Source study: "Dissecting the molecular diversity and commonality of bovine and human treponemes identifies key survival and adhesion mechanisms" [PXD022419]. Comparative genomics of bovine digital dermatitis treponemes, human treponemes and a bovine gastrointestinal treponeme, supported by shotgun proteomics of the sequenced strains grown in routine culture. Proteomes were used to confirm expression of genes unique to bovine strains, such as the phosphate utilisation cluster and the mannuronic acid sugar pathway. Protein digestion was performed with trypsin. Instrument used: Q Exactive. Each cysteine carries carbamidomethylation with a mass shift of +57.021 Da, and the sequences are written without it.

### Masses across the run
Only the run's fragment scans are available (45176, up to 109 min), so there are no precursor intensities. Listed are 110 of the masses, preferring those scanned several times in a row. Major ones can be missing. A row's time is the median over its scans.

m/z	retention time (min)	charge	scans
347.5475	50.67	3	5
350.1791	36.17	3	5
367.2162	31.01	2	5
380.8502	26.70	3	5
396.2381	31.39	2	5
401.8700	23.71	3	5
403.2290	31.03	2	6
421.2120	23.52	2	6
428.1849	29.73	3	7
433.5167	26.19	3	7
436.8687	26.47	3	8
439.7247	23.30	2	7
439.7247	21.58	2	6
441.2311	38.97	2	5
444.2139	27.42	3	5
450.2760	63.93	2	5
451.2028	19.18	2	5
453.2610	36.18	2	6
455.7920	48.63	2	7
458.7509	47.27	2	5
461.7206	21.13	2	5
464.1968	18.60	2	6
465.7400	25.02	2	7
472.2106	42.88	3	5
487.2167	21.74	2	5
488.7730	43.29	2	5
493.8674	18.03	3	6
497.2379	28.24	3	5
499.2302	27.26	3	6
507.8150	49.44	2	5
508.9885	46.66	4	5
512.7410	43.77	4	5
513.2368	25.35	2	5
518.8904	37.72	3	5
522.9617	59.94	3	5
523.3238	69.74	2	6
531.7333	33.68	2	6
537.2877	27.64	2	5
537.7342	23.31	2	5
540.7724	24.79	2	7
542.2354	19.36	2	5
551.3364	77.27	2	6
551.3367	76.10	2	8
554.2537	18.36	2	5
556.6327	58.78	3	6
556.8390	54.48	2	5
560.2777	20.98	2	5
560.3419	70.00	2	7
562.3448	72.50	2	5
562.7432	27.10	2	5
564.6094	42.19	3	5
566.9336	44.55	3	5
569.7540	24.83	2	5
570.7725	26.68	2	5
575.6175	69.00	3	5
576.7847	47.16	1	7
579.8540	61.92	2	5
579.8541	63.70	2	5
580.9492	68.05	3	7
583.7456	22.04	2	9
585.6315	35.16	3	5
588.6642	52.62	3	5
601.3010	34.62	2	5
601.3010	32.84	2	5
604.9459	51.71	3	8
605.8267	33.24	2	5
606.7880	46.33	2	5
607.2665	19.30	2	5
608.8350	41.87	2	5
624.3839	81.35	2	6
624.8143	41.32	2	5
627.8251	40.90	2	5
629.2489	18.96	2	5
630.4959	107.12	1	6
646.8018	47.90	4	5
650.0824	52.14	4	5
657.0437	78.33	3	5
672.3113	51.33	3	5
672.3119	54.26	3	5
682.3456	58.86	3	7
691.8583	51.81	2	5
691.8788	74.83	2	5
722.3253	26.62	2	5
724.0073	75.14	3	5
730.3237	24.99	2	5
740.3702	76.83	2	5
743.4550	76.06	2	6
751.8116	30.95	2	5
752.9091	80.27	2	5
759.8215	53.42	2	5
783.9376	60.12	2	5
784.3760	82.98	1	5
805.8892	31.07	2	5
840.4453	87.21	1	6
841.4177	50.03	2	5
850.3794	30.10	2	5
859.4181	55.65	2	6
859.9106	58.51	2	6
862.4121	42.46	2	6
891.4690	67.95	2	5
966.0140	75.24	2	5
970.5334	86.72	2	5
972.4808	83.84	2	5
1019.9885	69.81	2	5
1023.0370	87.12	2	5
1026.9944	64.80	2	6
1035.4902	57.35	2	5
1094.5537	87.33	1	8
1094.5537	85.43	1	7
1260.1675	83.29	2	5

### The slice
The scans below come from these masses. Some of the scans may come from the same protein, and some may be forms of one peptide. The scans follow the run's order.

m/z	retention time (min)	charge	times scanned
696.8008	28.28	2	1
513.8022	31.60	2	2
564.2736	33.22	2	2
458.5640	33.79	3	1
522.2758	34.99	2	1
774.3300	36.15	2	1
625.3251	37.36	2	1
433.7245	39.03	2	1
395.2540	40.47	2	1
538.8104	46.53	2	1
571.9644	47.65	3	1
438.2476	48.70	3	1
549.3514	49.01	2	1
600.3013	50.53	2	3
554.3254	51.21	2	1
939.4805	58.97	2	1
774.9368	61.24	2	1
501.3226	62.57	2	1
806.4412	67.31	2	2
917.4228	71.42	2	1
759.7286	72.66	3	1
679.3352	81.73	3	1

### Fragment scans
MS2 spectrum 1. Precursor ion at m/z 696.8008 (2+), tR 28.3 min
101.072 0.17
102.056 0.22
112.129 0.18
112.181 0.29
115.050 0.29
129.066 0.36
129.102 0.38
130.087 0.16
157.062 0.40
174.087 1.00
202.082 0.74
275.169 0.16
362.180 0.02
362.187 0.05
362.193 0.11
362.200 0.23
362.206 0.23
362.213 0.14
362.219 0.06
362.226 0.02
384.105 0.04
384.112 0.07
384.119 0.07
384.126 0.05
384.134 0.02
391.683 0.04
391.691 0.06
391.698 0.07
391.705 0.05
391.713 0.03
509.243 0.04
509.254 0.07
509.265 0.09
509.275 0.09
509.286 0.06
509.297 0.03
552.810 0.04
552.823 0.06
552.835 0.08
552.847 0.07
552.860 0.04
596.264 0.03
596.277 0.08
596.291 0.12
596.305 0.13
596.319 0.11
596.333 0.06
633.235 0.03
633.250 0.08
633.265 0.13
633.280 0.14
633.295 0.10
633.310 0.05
Explained peaks:
275.169 → y2 +QK
362.206 → y3 +S
509.275 → y4 +F
596.305 → y5 +S
596.264 → y10^2+
202.082 → b2 +NS
129.102 → y1-H2O
130.087 → y1-NH3
174.087 → a2
101.072 → imm. Q
102.056 → imm. E
Putative peptide: NSSEDYTSFSQK (strong, 90%)
Protein: TPR protein (TPE_1563, S6A082, Treponema pedis)

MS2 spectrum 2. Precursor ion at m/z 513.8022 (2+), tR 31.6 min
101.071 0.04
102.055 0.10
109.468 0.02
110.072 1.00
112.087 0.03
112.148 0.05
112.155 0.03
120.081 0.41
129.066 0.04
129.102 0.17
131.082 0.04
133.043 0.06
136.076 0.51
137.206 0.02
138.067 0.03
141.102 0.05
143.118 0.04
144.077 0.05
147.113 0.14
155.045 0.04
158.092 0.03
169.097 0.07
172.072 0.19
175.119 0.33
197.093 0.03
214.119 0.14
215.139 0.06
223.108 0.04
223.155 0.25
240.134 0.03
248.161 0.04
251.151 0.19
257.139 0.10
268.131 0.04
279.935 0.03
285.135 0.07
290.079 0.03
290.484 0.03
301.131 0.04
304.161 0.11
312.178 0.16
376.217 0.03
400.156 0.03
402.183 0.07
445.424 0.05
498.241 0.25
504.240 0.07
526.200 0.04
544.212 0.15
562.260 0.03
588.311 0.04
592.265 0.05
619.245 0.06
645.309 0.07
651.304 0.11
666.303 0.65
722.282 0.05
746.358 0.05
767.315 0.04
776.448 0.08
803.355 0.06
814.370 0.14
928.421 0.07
Explained peaks:
147.113 → y1 +K
248.161 → y2 +T
376.217 → y3 +Q
776.448 → y7
251.151 → b2 +HL
129.102 → y1-H2O
223.155 → a2
101.071 → imm. Q
110.072 → imm. H
Putative peptide: HLLSSLQTK (strong, 95%)
Protein: TPR protein (TPE_1563, S6A082, Treponema pedis)
Probably mixed in: HFDGSYSTFGEHR (3+, m/z 513.89): y1 175.119, b2 285.135, y2 312.178, y4 498.241, b5 544.212, y5 645.309, y6 746.358

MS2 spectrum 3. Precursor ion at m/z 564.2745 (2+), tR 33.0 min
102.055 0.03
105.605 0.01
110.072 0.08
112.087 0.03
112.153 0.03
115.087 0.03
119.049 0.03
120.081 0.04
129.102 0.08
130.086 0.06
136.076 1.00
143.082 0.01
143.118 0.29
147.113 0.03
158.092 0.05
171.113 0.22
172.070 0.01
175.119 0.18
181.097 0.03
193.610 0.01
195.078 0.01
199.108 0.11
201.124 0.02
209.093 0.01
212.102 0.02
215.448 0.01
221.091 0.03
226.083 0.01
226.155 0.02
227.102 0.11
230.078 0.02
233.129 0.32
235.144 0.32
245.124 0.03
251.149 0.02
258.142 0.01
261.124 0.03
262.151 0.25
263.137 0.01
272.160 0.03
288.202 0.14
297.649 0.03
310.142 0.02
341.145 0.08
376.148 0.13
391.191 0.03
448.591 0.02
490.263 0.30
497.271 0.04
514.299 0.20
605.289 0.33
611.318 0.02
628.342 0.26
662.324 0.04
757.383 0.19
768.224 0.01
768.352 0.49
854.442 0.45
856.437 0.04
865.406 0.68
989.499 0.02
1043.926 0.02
Explained peaks:
175.119 → y1 +R
262.151 → y2 +S
391.191 → y3 +E
490.263 → y4 +V
605.289 → y5 +D
768.352 → y6 +Y
865.406 → y7 +P
263.137 → b2 +VY
158.092 → y1-NH3
235.144 → a2
233.129 → int. YP-CO
261.124 → int. YP
376.148 → int. PYD
102.055 → imm. E
112.087 → imm. R-NH3
136.076 → imm. Y
Putative peptide: VYPYDVESR (very strong, 99%)
Protein: TPR protein (TPE_1563, S6A082, Treponema pedis)
Probably mixed in: GLTPENPELR (2+, m/z 563.30): b2 171.113, b3 272.160, y2 288.202, y4 514.299, y5 628.342, y6 757.383, y7 854.442

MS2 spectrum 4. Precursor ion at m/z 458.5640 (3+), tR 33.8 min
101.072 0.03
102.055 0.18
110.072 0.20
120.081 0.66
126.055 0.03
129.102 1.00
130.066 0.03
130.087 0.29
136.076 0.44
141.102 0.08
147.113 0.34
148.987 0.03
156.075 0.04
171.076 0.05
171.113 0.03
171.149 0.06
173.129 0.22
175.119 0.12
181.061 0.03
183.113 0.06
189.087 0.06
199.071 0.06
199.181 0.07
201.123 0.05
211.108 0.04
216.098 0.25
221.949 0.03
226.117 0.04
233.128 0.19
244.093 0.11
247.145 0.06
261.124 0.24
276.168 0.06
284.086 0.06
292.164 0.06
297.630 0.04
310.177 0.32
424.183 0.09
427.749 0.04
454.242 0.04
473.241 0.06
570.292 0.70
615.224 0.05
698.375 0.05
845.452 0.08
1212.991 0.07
Explained peaks:
147.113 → y1 +K
310.177 → y2 +Y
473.241 → y3 +Y
570.292 → y4 +P
845.452 → y6 +FK
129.102 → y1-H2O
130.087 → y1-NH3
292.164 → y2-H2O
211.108 → b2-NH3
216.098 → int. NE-CO
233.128 → int. PY-CO
244.093 → int. NE
261.124 → int. PY
276.168 → int. FK
102.055 → imm. E
120.081 → imm. F
136.076 → imm. Y
Putative peptide: INEGDFKPYYK (very strong, 98%)
Protein: a variant or close relative of FlgD/Vpr Ig-like domain-containing protein (TPE_2534, S6A516, Treponema pedis)

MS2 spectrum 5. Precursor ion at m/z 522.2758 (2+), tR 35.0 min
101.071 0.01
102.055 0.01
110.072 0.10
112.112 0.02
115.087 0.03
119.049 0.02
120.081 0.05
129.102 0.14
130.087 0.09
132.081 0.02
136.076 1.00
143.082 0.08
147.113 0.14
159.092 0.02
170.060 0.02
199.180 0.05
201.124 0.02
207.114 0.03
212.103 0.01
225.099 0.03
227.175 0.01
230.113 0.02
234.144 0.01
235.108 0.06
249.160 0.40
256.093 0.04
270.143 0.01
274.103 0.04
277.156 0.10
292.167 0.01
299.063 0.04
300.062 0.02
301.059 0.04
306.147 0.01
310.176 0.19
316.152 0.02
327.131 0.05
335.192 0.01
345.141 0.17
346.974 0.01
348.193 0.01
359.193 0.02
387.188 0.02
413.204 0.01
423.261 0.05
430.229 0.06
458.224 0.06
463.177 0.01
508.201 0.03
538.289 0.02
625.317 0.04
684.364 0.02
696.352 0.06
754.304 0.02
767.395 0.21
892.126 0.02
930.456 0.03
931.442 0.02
Explained peaks:
147.113 → y1 +K
310.176 → y2 +Y
423.261 → y3 +I
538.289 → y4 +D
625.317 → y5 +S
696.352 → y6 +A
767.395 → y7 +A
930.456 → y8 +Y
277.156 → b2 +LY
348.193 → b3 +A
129.102 → y1-H2O
130.087 → y1-NH3
292.167 → y2-H2O
249.160 → a2
115.087 → int. AA-CO
143.082 → int. AA
207.114 → int. YA-CO
212.103 → int. AAS-H2O
230.113 → int. AAS
235.108 → int. YA
256.093 → int. ASD-H2O
274.103 → int. ASD
306.147 → int. YAA
316.152 → int. SDI
345.141 → int. AASD
387.188 → int. ASDI
136.076 → imm. Y
Putative peptide: LYAASDIYK (very strong, 99%)
Protein: TPR protein (TPE_1563, S6A082, Treponema pedis)

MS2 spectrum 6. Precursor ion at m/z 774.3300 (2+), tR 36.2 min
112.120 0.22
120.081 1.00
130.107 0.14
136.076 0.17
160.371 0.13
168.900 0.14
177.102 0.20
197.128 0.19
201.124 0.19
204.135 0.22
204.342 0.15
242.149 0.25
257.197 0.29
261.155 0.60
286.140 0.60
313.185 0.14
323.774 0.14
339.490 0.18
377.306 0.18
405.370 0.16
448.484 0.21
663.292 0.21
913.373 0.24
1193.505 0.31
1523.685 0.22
Explained peaks:
204.135 → y2 +GK
261.155 → y3 +G
663.292 → y7
286.140 → b3 +IDG
201.124 → a2
120.081 → imm. F
136.076 → imm. Y
Putative peptide: IDGFSDYSGESEGGK (strong, 90%)
Protein: FlgD/Vpr Ig-like domain-containing protein (TPE_2534, S6A516, Treponema pedis)

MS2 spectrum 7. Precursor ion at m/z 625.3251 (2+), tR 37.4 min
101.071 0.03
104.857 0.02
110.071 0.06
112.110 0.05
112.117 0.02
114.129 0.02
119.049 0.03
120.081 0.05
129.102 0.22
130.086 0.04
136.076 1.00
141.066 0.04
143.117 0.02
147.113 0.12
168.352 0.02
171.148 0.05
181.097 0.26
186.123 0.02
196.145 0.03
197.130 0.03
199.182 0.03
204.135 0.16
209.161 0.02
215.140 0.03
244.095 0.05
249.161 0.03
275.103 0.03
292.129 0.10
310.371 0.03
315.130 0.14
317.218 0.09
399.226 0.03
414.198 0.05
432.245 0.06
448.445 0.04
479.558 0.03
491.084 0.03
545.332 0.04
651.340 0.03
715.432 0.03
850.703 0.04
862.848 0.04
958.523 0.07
Explained peaks:
147.113 → y1 +K
204.135 → y2 +G
317.218 → y3 +I
432.245 → y4 +D
545.332 → y5 +I
715.432 → y7 +AV
958.523 → y9 +NE
292.129 → b2 +YQ
129.102 → y1-H2O
130.086 → y1-NH3
186.123 → y2-H2O
275.103 → b2-NH3
244.095 → int. NE
315.130 → int. NEA
399.226 → int. AVID
414.198 → int. NEAV
101.071 → imm. Q
136.076 → imm. Y
Putative peptide: YQNEAVIDIGK (very strong, 99%)
Protein: TPR protein (TPE_1563, S6A082, Treponema pedis)

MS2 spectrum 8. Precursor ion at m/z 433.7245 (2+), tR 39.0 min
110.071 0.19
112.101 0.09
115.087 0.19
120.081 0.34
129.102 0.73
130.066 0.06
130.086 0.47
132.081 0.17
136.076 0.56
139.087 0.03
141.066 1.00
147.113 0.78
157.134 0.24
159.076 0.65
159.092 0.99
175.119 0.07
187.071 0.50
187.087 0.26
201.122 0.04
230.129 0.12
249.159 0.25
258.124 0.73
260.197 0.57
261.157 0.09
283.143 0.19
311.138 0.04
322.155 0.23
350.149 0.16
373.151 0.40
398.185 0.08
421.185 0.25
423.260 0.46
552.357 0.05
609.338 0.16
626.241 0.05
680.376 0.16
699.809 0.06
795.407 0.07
Explained peaks:
147.113 → y1 +K
260.197 → y2 +L
423.260 → y3 +Y
609.338 → y4 +W
680.376 → y5 +A
795.407 → y6 +D
187.071 → b2 +AD
129.102 → y1-H2O
130.086 → y1-NH3
159.076 → a2
230.129 → int. AW-CO
258.124 → int. AW
322.155 → int. WY-CO
350.149 → int. WY
373.151 → int. DAW
421.185 → int. AWY
136.076 → imm. Y
159.092 → imm. W
Putative peptide: ADAWYLK (very strong, 99%)
Protein: TPR protein (TPE_1563, S6A082, Treponema pedis)

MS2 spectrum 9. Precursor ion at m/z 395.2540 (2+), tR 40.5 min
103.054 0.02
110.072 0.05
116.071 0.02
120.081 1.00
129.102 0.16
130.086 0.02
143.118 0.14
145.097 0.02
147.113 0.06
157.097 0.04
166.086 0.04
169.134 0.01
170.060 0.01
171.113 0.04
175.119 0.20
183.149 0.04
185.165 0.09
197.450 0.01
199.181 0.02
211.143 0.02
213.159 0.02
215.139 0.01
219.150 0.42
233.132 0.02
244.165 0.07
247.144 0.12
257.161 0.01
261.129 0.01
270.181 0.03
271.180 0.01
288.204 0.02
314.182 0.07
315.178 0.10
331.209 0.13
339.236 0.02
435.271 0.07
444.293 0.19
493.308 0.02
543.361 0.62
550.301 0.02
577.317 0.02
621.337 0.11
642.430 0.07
Explained peaks:
175.119 → y1 +R
331.209 → y3 +GV
444.293 → y4 +I
543.361 → y5 +V
642.430 → y6 +V
247.144 → b2 +FV
257.161 → y2-NH3
314.182 → y3-NH3
219.150 → a2
129.102 → int. GV-CO
143.118 → int. IG-CO
157.097 → int. GV
171.113 → int. IG
185.165 → int. VI-CO
213.159 → int. VI
270.181 → int. VIG
120.081 → imm. F
Putative peptide: FVVIGVR (very strong, 99%)
Protein: FlgD/Vpr Ig-like domain-containing protein (TPE_2534, S6A516, Treponema pedis)

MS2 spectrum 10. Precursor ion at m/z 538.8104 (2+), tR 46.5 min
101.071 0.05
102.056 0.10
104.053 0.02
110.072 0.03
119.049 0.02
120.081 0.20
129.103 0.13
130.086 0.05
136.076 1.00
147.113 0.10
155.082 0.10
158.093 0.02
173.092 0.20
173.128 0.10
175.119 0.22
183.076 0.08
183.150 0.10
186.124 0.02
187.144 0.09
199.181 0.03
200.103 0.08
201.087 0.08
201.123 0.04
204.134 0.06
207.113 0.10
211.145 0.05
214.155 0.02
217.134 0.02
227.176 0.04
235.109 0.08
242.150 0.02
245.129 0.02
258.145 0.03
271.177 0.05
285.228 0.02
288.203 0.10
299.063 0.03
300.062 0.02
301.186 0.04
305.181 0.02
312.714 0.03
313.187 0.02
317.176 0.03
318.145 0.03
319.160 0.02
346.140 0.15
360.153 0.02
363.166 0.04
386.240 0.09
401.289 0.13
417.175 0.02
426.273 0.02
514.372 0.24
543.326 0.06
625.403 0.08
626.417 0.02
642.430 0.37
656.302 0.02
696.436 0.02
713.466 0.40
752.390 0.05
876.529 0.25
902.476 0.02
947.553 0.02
Explained peaks:
175.119 → y1 +R
288.203 → y2 +L
401.289 → y3 +L
514.372 → y4 +I
642.430 → y5 +Q
713.466 → y6 +A
876.529 → y7 +Y
201.087 → b2 +EA
158.093 → y1-NH3
271.177 → y2-NH3
625.403 → y5-NH3
696.436 → y6-NH3
183.076 → b2-H2O
346.140 → b3-H2O
417.175 → b4-H2O
102.056 → a1
173.092 → a2
199.181 → int. IL-CO
200.103 → int. AQ
207.113 → int. AY-CO
214.155 → int. QI-CO
227.176 → int. IL
235.109 → int. AY
242.150 → int. QI
313.187 → int. AQI
363.166 → int. YAQ
426.273 → int. AQIL
101.071 → imm. Q
136.076 → imm. Y
Putative peptide: EAYAQILLR (very strong, 99%)
Protein: TPR protein (TPE_1563, S6A082, Treponema pedis)

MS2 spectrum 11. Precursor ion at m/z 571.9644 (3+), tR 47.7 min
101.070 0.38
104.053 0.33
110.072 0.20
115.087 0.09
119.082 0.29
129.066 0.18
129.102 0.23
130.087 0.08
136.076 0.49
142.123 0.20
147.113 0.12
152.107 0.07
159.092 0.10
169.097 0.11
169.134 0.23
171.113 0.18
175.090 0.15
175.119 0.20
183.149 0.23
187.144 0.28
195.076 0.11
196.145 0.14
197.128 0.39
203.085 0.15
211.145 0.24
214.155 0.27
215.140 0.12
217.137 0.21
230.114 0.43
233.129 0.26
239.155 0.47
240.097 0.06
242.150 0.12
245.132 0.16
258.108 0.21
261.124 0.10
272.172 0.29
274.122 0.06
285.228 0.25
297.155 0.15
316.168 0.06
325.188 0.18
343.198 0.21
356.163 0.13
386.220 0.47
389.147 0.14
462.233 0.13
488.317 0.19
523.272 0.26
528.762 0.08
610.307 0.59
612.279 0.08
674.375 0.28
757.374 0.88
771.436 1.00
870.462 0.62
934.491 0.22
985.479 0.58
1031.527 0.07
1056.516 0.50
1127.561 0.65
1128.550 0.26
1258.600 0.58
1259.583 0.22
Explained peaks:
175.119 → y1 +R
272.172 → y2 +P
386.220 → y3 +N
523.272 → y4 +H
610.307 → y5 +S
757.374 → y6 +F
870.462 → y7 +I
985.479 → y8 +D
1056.516 → y9 +A
528.762 → y9^2+
1127.561 → y10 +A
1258.600 → y11 +M
215.140 → b2 +IT
343.198 → b3 +Q
197.128 → b2-H2O
325.188 → b3-H2O
187.144 → a2
175.090 → int. MA-CO
203.085 → int. MA
214.155 → int. QI-CO
217.137 → int. IM-CO
230.114 → int. TQ
242.150 → int. QI
245.132 → int. IM
258.108 → int. AAD
274.122 → int. MAA
316.168 → int. IMA
389.147 → int. MAAD
101.070 → imm. Q
104.053 → imm. M
110.072 → imm. H
Putative peptide: ITQIMAADIFSHNPR (very strong, 99%)
Protein: TPR protein (TPE_1563, S6A082, Treponema pedis)

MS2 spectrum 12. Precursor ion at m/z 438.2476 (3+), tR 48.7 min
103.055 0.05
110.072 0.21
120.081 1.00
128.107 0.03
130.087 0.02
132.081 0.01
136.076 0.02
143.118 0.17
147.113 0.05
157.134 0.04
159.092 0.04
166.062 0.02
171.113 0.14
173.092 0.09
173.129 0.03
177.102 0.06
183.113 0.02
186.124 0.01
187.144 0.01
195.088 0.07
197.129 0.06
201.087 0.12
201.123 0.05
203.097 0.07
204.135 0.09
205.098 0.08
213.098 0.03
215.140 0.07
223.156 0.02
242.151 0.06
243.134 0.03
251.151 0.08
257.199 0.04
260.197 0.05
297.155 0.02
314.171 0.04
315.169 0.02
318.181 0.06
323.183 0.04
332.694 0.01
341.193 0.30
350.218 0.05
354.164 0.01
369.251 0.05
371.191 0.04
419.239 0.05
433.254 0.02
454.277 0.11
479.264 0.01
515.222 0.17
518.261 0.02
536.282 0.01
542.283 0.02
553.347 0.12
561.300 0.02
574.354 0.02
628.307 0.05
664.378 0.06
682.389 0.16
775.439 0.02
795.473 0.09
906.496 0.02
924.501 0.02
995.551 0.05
Explained peaks:
147.113 → y1 +K
204.135 → y2 +G
341.193 → y3 +H
454.277 → y4 +L
553.347 → y5 +V
682.389 → y6 +E
795.473 → y7 +I
995.551 → y9 +AE
205.098 → b2 +FG
318.181 → b3 +L
518.261 → b5 +AE
130.087 → y1-NH3
186.124 → y2-H2O
323.183 → y3-H2O
664.378 → y6-H2O
332.694 → y6-H2O^2+
177.102 → a2
143.118 → int. GL-CO
171.113 → int. GL
173.092 → int. AE-CO
195.088 → int. HG
201.087 → int. AE
215.140 → int. EI-CO
223.156 → int. LH-CO
242.151 → int. GLA
243.134 → int. EI
251.151 → int. LH
314.171 → int. LAE
350.218 → int. VLH
371.191 → int. GLAE
479.264 → int. EVLH
110.072 → imm. H
120.081 → imm. F
Putative peptide: FGLAEIEVLHGK (very strong, 99%)
Protein: TPR protein (TPE_1563, S6A082, Treponema pedis)

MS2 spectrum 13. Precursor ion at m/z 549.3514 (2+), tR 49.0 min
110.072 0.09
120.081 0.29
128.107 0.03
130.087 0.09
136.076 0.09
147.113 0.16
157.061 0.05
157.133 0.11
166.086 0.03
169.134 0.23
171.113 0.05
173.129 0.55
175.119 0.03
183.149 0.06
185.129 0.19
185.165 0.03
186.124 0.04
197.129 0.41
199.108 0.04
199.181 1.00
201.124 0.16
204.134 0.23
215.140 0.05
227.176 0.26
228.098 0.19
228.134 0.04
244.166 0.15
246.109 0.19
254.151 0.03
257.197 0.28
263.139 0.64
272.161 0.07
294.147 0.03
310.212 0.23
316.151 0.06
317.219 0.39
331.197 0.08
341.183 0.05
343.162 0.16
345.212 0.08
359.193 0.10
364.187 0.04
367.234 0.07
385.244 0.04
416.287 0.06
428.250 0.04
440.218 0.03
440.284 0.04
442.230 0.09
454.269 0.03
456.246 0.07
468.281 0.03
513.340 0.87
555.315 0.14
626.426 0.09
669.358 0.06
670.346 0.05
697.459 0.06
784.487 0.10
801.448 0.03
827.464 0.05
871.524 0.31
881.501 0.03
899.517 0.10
Explained peaks:
147.113 → y1 +K
204.134 → y2 +G
317.219 → y3 +I
416.287 → y4 +V
513.340 → y5 +P
626.426 → y6 +L
697.459 → y7 +A
784.487 → y8 +S
871.524 → y9 +S
227.176 → b2 +LL
130.087 → y1-NH3
186.124 → y2-H2O
454.269 → b5-H2O
199.181 → a2
228.098 → int. SSA-H2O
246.109 → int. SSA
254.151 → int. SAL-H2O
272.161 → int. SAL
310.212 → int. LPV
359.193 → int. LSSA
367.234 → int. PVIG
Putative peptide: LLSSALPVIGK (very strong, 99%)
Protein: TPR protein (TPE_1563, S6A082, Treponema pedis)

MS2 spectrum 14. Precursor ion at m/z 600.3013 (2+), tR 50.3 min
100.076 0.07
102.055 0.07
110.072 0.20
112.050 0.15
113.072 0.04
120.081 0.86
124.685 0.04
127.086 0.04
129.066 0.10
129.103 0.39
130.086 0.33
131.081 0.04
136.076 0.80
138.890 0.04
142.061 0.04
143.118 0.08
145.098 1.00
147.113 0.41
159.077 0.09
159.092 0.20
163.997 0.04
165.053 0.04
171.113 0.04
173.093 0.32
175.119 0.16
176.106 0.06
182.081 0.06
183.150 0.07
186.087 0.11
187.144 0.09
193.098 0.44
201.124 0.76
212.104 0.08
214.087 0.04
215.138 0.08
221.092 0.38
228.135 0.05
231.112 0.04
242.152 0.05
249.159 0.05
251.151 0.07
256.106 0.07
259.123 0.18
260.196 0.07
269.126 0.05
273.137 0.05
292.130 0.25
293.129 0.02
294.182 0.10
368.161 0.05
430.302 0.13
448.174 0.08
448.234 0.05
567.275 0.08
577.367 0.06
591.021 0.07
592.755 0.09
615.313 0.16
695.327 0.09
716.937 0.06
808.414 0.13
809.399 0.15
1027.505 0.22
Explained peaks:
147.113 → y1 +K
260.196 → y2 +I
430.302 → y4 +GI
577.367 → y5 +F
1027.505 → y9
173.093 → b2 +TA
129.103 → y1-H2O
130.086 → y1-NH3
212.104 → b3-H2O
145.098 → a2
129.066 → int. AG
143.118 → int. GI-CO
171.113 → int. GI
368.161 → int. YFG
120.081 → imm. F
136.076 → imm. Y
Putative peptide: TAGDDYFGIIK (moderate, 80%) or another sequence or form (very weak, 20%)
Protein: TPR protein (TPE_1563, S6A082, Treponema pedis), if the peptide is right

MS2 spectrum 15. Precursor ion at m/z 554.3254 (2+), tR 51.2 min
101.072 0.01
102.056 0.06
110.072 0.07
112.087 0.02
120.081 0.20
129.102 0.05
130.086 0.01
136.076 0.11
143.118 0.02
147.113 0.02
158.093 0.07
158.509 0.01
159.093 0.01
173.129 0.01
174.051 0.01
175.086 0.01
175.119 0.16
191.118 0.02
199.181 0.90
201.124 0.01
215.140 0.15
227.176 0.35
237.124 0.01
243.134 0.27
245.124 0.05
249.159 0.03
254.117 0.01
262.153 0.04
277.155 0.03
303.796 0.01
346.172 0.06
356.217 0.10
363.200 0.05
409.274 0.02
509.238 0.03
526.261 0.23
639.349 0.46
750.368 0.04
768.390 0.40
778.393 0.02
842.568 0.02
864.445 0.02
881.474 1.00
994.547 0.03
Explained peaks:
175.119 → y1 +R
262.153 → y2 +S
363.200 → y3 +T
526.261 → y4 +Y
639.349 → y5 +L
768.390 → y6 +E
881.474 → y7 +L
227.176 → b2 +LI
158.093 → y1-NH3
245.124 → y2-NH3
346.172 → y3-NH3
509.238 → y4-NH3
864.445 → y7-NH3
199.181 → a2
215.140 → int. LE-CO
243.134 → int. LE
249.159 → int. LY-CO
277.155 → int. LY
356.217 → int. ILE
102.056 → imm. E
112.087 → imm. R-NH3
136.076 → imm. Y
Putative peptide: LILELYTSR (very strong, 99%)
Protein: TPR protein (TPE_1563, S6A082, Treponema pedis)

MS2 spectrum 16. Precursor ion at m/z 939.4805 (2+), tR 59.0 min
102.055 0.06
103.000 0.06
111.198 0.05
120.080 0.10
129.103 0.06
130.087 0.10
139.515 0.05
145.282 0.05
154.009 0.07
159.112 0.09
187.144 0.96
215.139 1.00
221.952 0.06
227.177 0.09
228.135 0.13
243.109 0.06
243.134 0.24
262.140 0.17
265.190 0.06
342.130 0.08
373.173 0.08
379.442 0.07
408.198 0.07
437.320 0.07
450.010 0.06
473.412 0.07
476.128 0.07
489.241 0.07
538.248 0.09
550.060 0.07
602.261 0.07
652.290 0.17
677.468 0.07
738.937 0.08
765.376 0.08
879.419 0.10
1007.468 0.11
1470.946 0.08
Explained peaks:
262.140 → y2 +DK
538.248 → y4 +FE
652.290 → y5 +N
765.376 → y6 +L
879.419 → y7 +N
1007.468 → y8 +Q
215.139 → b2 +TL
129.103 → y1-H2O
130.087 → y1-NH3
373.173 → y3-H2O
187.144 → a2
227.177 → int. LL
228.135 → int. NL
243.109 → int. QN
243.134 → int. LE
489.241 → int. NLNF
102.055 → imm. E
120.080 → imm. F
Putative peptide: TLLEETAIQNLNFEDK (strong, 90%)
Protein: TPR protein (TPE_1563, S6A082, Treponema pedis)

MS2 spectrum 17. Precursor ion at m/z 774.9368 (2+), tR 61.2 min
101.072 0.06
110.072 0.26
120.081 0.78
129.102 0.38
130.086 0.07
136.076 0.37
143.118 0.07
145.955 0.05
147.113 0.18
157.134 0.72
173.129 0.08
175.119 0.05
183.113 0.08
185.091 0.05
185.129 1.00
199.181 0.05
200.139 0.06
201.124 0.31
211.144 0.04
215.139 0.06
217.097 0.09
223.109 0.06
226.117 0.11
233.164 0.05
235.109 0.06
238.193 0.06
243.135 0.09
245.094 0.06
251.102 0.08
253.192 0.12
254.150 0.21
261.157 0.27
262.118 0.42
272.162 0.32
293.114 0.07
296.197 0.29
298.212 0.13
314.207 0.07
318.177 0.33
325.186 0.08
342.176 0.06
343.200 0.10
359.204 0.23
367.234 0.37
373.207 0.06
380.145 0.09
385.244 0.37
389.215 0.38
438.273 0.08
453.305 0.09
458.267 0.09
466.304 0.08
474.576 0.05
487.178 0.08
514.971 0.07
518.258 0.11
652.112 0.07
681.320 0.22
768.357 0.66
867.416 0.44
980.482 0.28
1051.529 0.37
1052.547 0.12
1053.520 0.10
Explained peaks:
147.113 → y1 +K
261.157 → y2 +N
318.177 → y3 +G
389.215 → y4 +A
518.258 → y5 +E
681.320 → y6 +Y
768.357 → y7 +S
867.416 → y8 +V
1051.529 → y10 +AL
185.129 → b2 +AL
298.212 → b3 +L
385.244 → b4 +S
129.102 → y1-H2O
130.086 → y1-NH3
367.234 → b4-H2O
157.134 → a2
173.129 → int. LS-CO
183.113 → int. LS-H2O
201.124 → int. LS
223.109 → int. SY-CO
251.102 → int. SY
254.150 → int. SLA-H2O
272.162 → int. SLA
293.114 → int. YE
296.197 → int. LLS-H2O
314.207 → int. LLS
380.145 → int. SYE
136.076 → imm. Y
Putative peptide: ALLSLALVSYEAGNK (very strong, 99%)
Protein: TPR protein (TPE_1563, S6A082, Treponema pedis)

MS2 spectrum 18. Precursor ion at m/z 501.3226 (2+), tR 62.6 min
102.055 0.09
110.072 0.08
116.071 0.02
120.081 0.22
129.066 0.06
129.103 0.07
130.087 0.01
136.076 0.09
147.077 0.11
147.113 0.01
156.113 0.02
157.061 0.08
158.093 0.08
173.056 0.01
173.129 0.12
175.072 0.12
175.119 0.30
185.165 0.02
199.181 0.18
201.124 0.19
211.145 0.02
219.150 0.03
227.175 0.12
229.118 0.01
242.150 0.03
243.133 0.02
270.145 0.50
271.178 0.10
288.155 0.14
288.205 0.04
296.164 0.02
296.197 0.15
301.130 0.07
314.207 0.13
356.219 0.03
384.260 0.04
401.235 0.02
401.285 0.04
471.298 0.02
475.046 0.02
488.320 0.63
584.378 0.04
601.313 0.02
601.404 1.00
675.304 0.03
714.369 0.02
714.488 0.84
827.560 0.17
Explained peaks:
175.119 → y1 +R
288.205 → y2 +L
401.285 → y3 +L
488.320 → y4 +S
601.404 → y5 +L
714.488 → y6 +L
827.560 → y7 +L
175.072 → b2 +SS
288.155 → b3 +L
401.235 → b4 +L
158.093 → y1-NH3
271.178 → y2-NH3
384.260 → y3-NH3
471.298 → y4-NH3
584.378 → y5-NH3
157.061 → b2-H2O
270.145 → b3-H2O
147.077 → a2
173.129 → int. SL-CO
199.181 → int. LL-CO
201.124 → int. SL
227.175 → int. LL
296.197 → int. SLL-H2O
314.207 → int. SLL
Putative peptide: SSLLLSLLR (very strong, 99%)
Protein: TPR protein (TPE_1563, S6A082, Treponema pedis)

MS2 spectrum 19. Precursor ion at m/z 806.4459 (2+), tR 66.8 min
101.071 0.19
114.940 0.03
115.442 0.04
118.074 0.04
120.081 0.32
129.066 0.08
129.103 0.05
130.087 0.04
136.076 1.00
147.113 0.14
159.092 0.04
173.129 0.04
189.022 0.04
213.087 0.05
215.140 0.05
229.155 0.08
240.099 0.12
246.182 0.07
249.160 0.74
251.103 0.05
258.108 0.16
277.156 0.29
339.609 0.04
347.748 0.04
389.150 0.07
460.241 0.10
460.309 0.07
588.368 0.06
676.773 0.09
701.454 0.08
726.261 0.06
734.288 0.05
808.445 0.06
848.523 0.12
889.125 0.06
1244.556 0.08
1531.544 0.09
Explained peaks:
147.113 → y1 +K
246.182 → y2 +V
460.309 → y4 +TI
588.368 → y5 +Q
701.454 → y6 +I
848.523 → y7 +F
277.156 → b2 +YL
129.103 → y1-H2O
130.087 → y1-NH3
229.155 → y2-NH3
249.160 → a2
215.140 → int. TI
240.099 → int. EQ-H2O
258.108 → int. EQ
389.150 → int. EQM
101.071 → imm. Q
120.081 → imm. F
136.076 → imm. Y
Putative peptide: YLEQMVFIQTIVK (very strong, 99%)
Protein: TPR protein (TPE_1563, S6A082, Treponema pedis)

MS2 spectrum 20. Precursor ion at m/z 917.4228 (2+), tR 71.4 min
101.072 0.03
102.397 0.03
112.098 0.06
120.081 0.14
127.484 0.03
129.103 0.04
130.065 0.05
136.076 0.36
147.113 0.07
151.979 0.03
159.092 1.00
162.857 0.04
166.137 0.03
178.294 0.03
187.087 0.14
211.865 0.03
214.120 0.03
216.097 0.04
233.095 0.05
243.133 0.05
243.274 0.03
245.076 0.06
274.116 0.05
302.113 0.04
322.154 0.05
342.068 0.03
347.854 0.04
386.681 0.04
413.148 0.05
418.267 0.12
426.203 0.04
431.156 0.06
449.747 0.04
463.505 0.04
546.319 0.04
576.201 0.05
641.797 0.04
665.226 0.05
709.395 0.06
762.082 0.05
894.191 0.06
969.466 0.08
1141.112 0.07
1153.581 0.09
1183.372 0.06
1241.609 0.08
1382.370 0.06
Explained peaks:
147.113 → y1 +K
418.267 → y4 +SAL
546.319 → y5 +Q
709.395 → y6 +Y
969.466 → y8 +EM
1153.581 → y10 +AI
245.076 → b2 +ED
431.156 → b3 +W
129.103 → y1-H2O
413.148 → b3-H2O
576.201 → b4-H2O
216.097 → int. QS
243.133 → int. IE
274.116 → int. DW-CO
302.113 → int. DW
101.072 → imm. Q
136.076 → imm. Y
159.092 → imm. W
Putative peptide: EDWYSAIEMYQSALK (very strong, 99%)
Protein: TPR protein (TPE_1563, S6A082, Treponema pedis)

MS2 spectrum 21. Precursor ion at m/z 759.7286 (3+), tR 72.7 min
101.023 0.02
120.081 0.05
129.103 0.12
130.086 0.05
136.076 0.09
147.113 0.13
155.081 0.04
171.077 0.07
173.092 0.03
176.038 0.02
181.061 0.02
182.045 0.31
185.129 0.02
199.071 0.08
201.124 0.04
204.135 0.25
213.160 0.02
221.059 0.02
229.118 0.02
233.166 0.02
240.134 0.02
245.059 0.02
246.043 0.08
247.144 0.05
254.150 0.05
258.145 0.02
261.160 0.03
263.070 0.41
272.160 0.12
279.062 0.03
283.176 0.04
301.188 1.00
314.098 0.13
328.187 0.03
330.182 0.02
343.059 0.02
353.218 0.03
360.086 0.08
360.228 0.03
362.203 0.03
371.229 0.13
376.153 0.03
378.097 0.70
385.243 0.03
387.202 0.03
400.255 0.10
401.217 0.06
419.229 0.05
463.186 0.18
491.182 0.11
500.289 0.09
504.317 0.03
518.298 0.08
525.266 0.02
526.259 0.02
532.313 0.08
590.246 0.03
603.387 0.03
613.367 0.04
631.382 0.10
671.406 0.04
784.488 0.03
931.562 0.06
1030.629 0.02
Explained peaks:
147.113 → y1 +K
362.203 → y3 +SQ
525.266 → y4 +Y
129.103 → y1-H2O
130.086 → y1-NH3
258.145 → y2-NH3
173.092 → y3-NH3^2+
136.076 → imm. Y
Putative peptide: LKTDYDDAYALLASVLYSQK (weak, 60%) or another sequence or form (weak, 40%)
Protein: TPR protein (TPE_1563, S6A082, Treponema pedis), if the peptide is right

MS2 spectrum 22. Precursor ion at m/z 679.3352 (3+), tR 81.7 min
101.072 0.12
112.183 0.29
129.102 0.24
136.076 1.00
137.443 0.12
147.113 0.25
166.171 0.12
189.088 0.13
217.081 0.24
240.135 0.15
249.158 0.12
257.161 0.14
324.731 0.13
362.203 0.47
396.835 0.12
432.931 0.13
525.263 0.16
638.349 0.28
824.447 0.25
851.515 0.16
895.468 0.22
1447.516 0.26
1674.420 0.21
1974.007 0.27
Explained peaks:
147.113 → y1 +K
362.203 → y3 +SQ
525.263 → y4 +Y
638.349 → y5 +L
824.447 → y7 +SV
217.081 → b2 +TD
129.102 → y1-H2O
257.161 → y2-H2O
189.088 → a2
101.072 → imm. Q
136.076 → imm. Y
Putative peptide: TDYDDAYALLASVLYSQK (strong, 90%)
Protein: TPR protein (TPE_1563, S6A082, Treponema pedis)

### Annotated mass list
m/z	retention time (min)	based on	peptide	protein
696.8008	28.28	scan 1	NSSEDYTSFSQK	TPR protein (S6A082)
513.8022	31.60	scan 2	HLLSSLQTK	TPR protein (S6A082)
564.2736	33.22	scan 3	VYPYDVESR	TPR protein (S6A082)
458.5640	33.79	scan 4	INEGDFKPYYK	a variant or close relative of FlgD/Vpr Ig-like domain-containing protein (S6A516)
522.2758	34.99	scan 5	LYAASDIYK	TPR protein (S6A082)
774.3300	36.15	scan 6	IDGFSDYSGESEGGK	FlgD/Vpr Ig-like domain-containing protein (S6A516)
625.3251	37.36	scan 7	YQNEAVIDIGK	TPR protein (S6A082)
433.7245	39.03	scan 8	ADAWYLK	TPR protein (S6A082)
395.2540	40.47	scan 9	FVVIGVR	FlgD/Vpr Ig-like domain-containing protein (S6A516)
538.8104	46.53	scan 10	EAYAQILLR	TPR protein (S6A082)
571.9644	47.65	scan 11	ITQIMAADIFSHNPR	TPR protein (S6A082)
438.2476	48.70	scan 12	FGLAEIEVLHGK	TPR protein (S6A082)
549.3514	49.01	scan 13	LLSSALPVIGK	TPR protein (S6A082)
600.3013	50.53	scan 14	TAGDDYFGIIK (uncertain)	TPR protein (S6A082), if the peptide is right
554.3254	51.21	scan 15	LILELYTSR	TPR protein (S6A082)
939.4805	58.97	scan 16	TLLEETAIQNLNFEDK	TPR protein (S6A082)
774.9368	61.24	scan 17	ALLSLALVSYEAGNK	TPR protein (S6A082)
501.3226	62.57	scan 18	SSLLLSLLR	TPR protein (S6A082)
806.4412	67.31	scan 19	YLEQMVFIQTIVK	TPR protein (S6A082)
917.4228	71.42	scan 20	EDWYSAIEMYQSALK	TPR protein (S6A082)
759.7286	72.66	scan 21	LKTDYDDAYALLASVLYSQK (uncertain)	TPR protein (S6A082), if the peptide is right
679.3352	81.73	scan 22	TDYDDAYALLASVLYSQK	TPR protein (S6A082)

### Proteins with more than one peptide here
- Scans 1, 2, 3, 5, 7, 8, 10, 11, 12, 13, 15, 16, 17, 18, 19, 20 and 22: 17 peptides of TPR protein (TPE_1563, S6A082, Treponema pedis). These scans cover residues 36-50, 128-148, 160-174, 223-240, 260-266, 298-313, 348-365, 372-384, 399-407, 441-455, 497-505, 533-543, 548-558 and 635-655 of its 658 residues. Scans 14 and 21 may belong here too.
- Scans 4, 6 and 9: 3 peptides of FlgD/Vpr Ig-like domain-containing protein (TPE_2534, S6A516, Treponema pedis) or of its close relatives.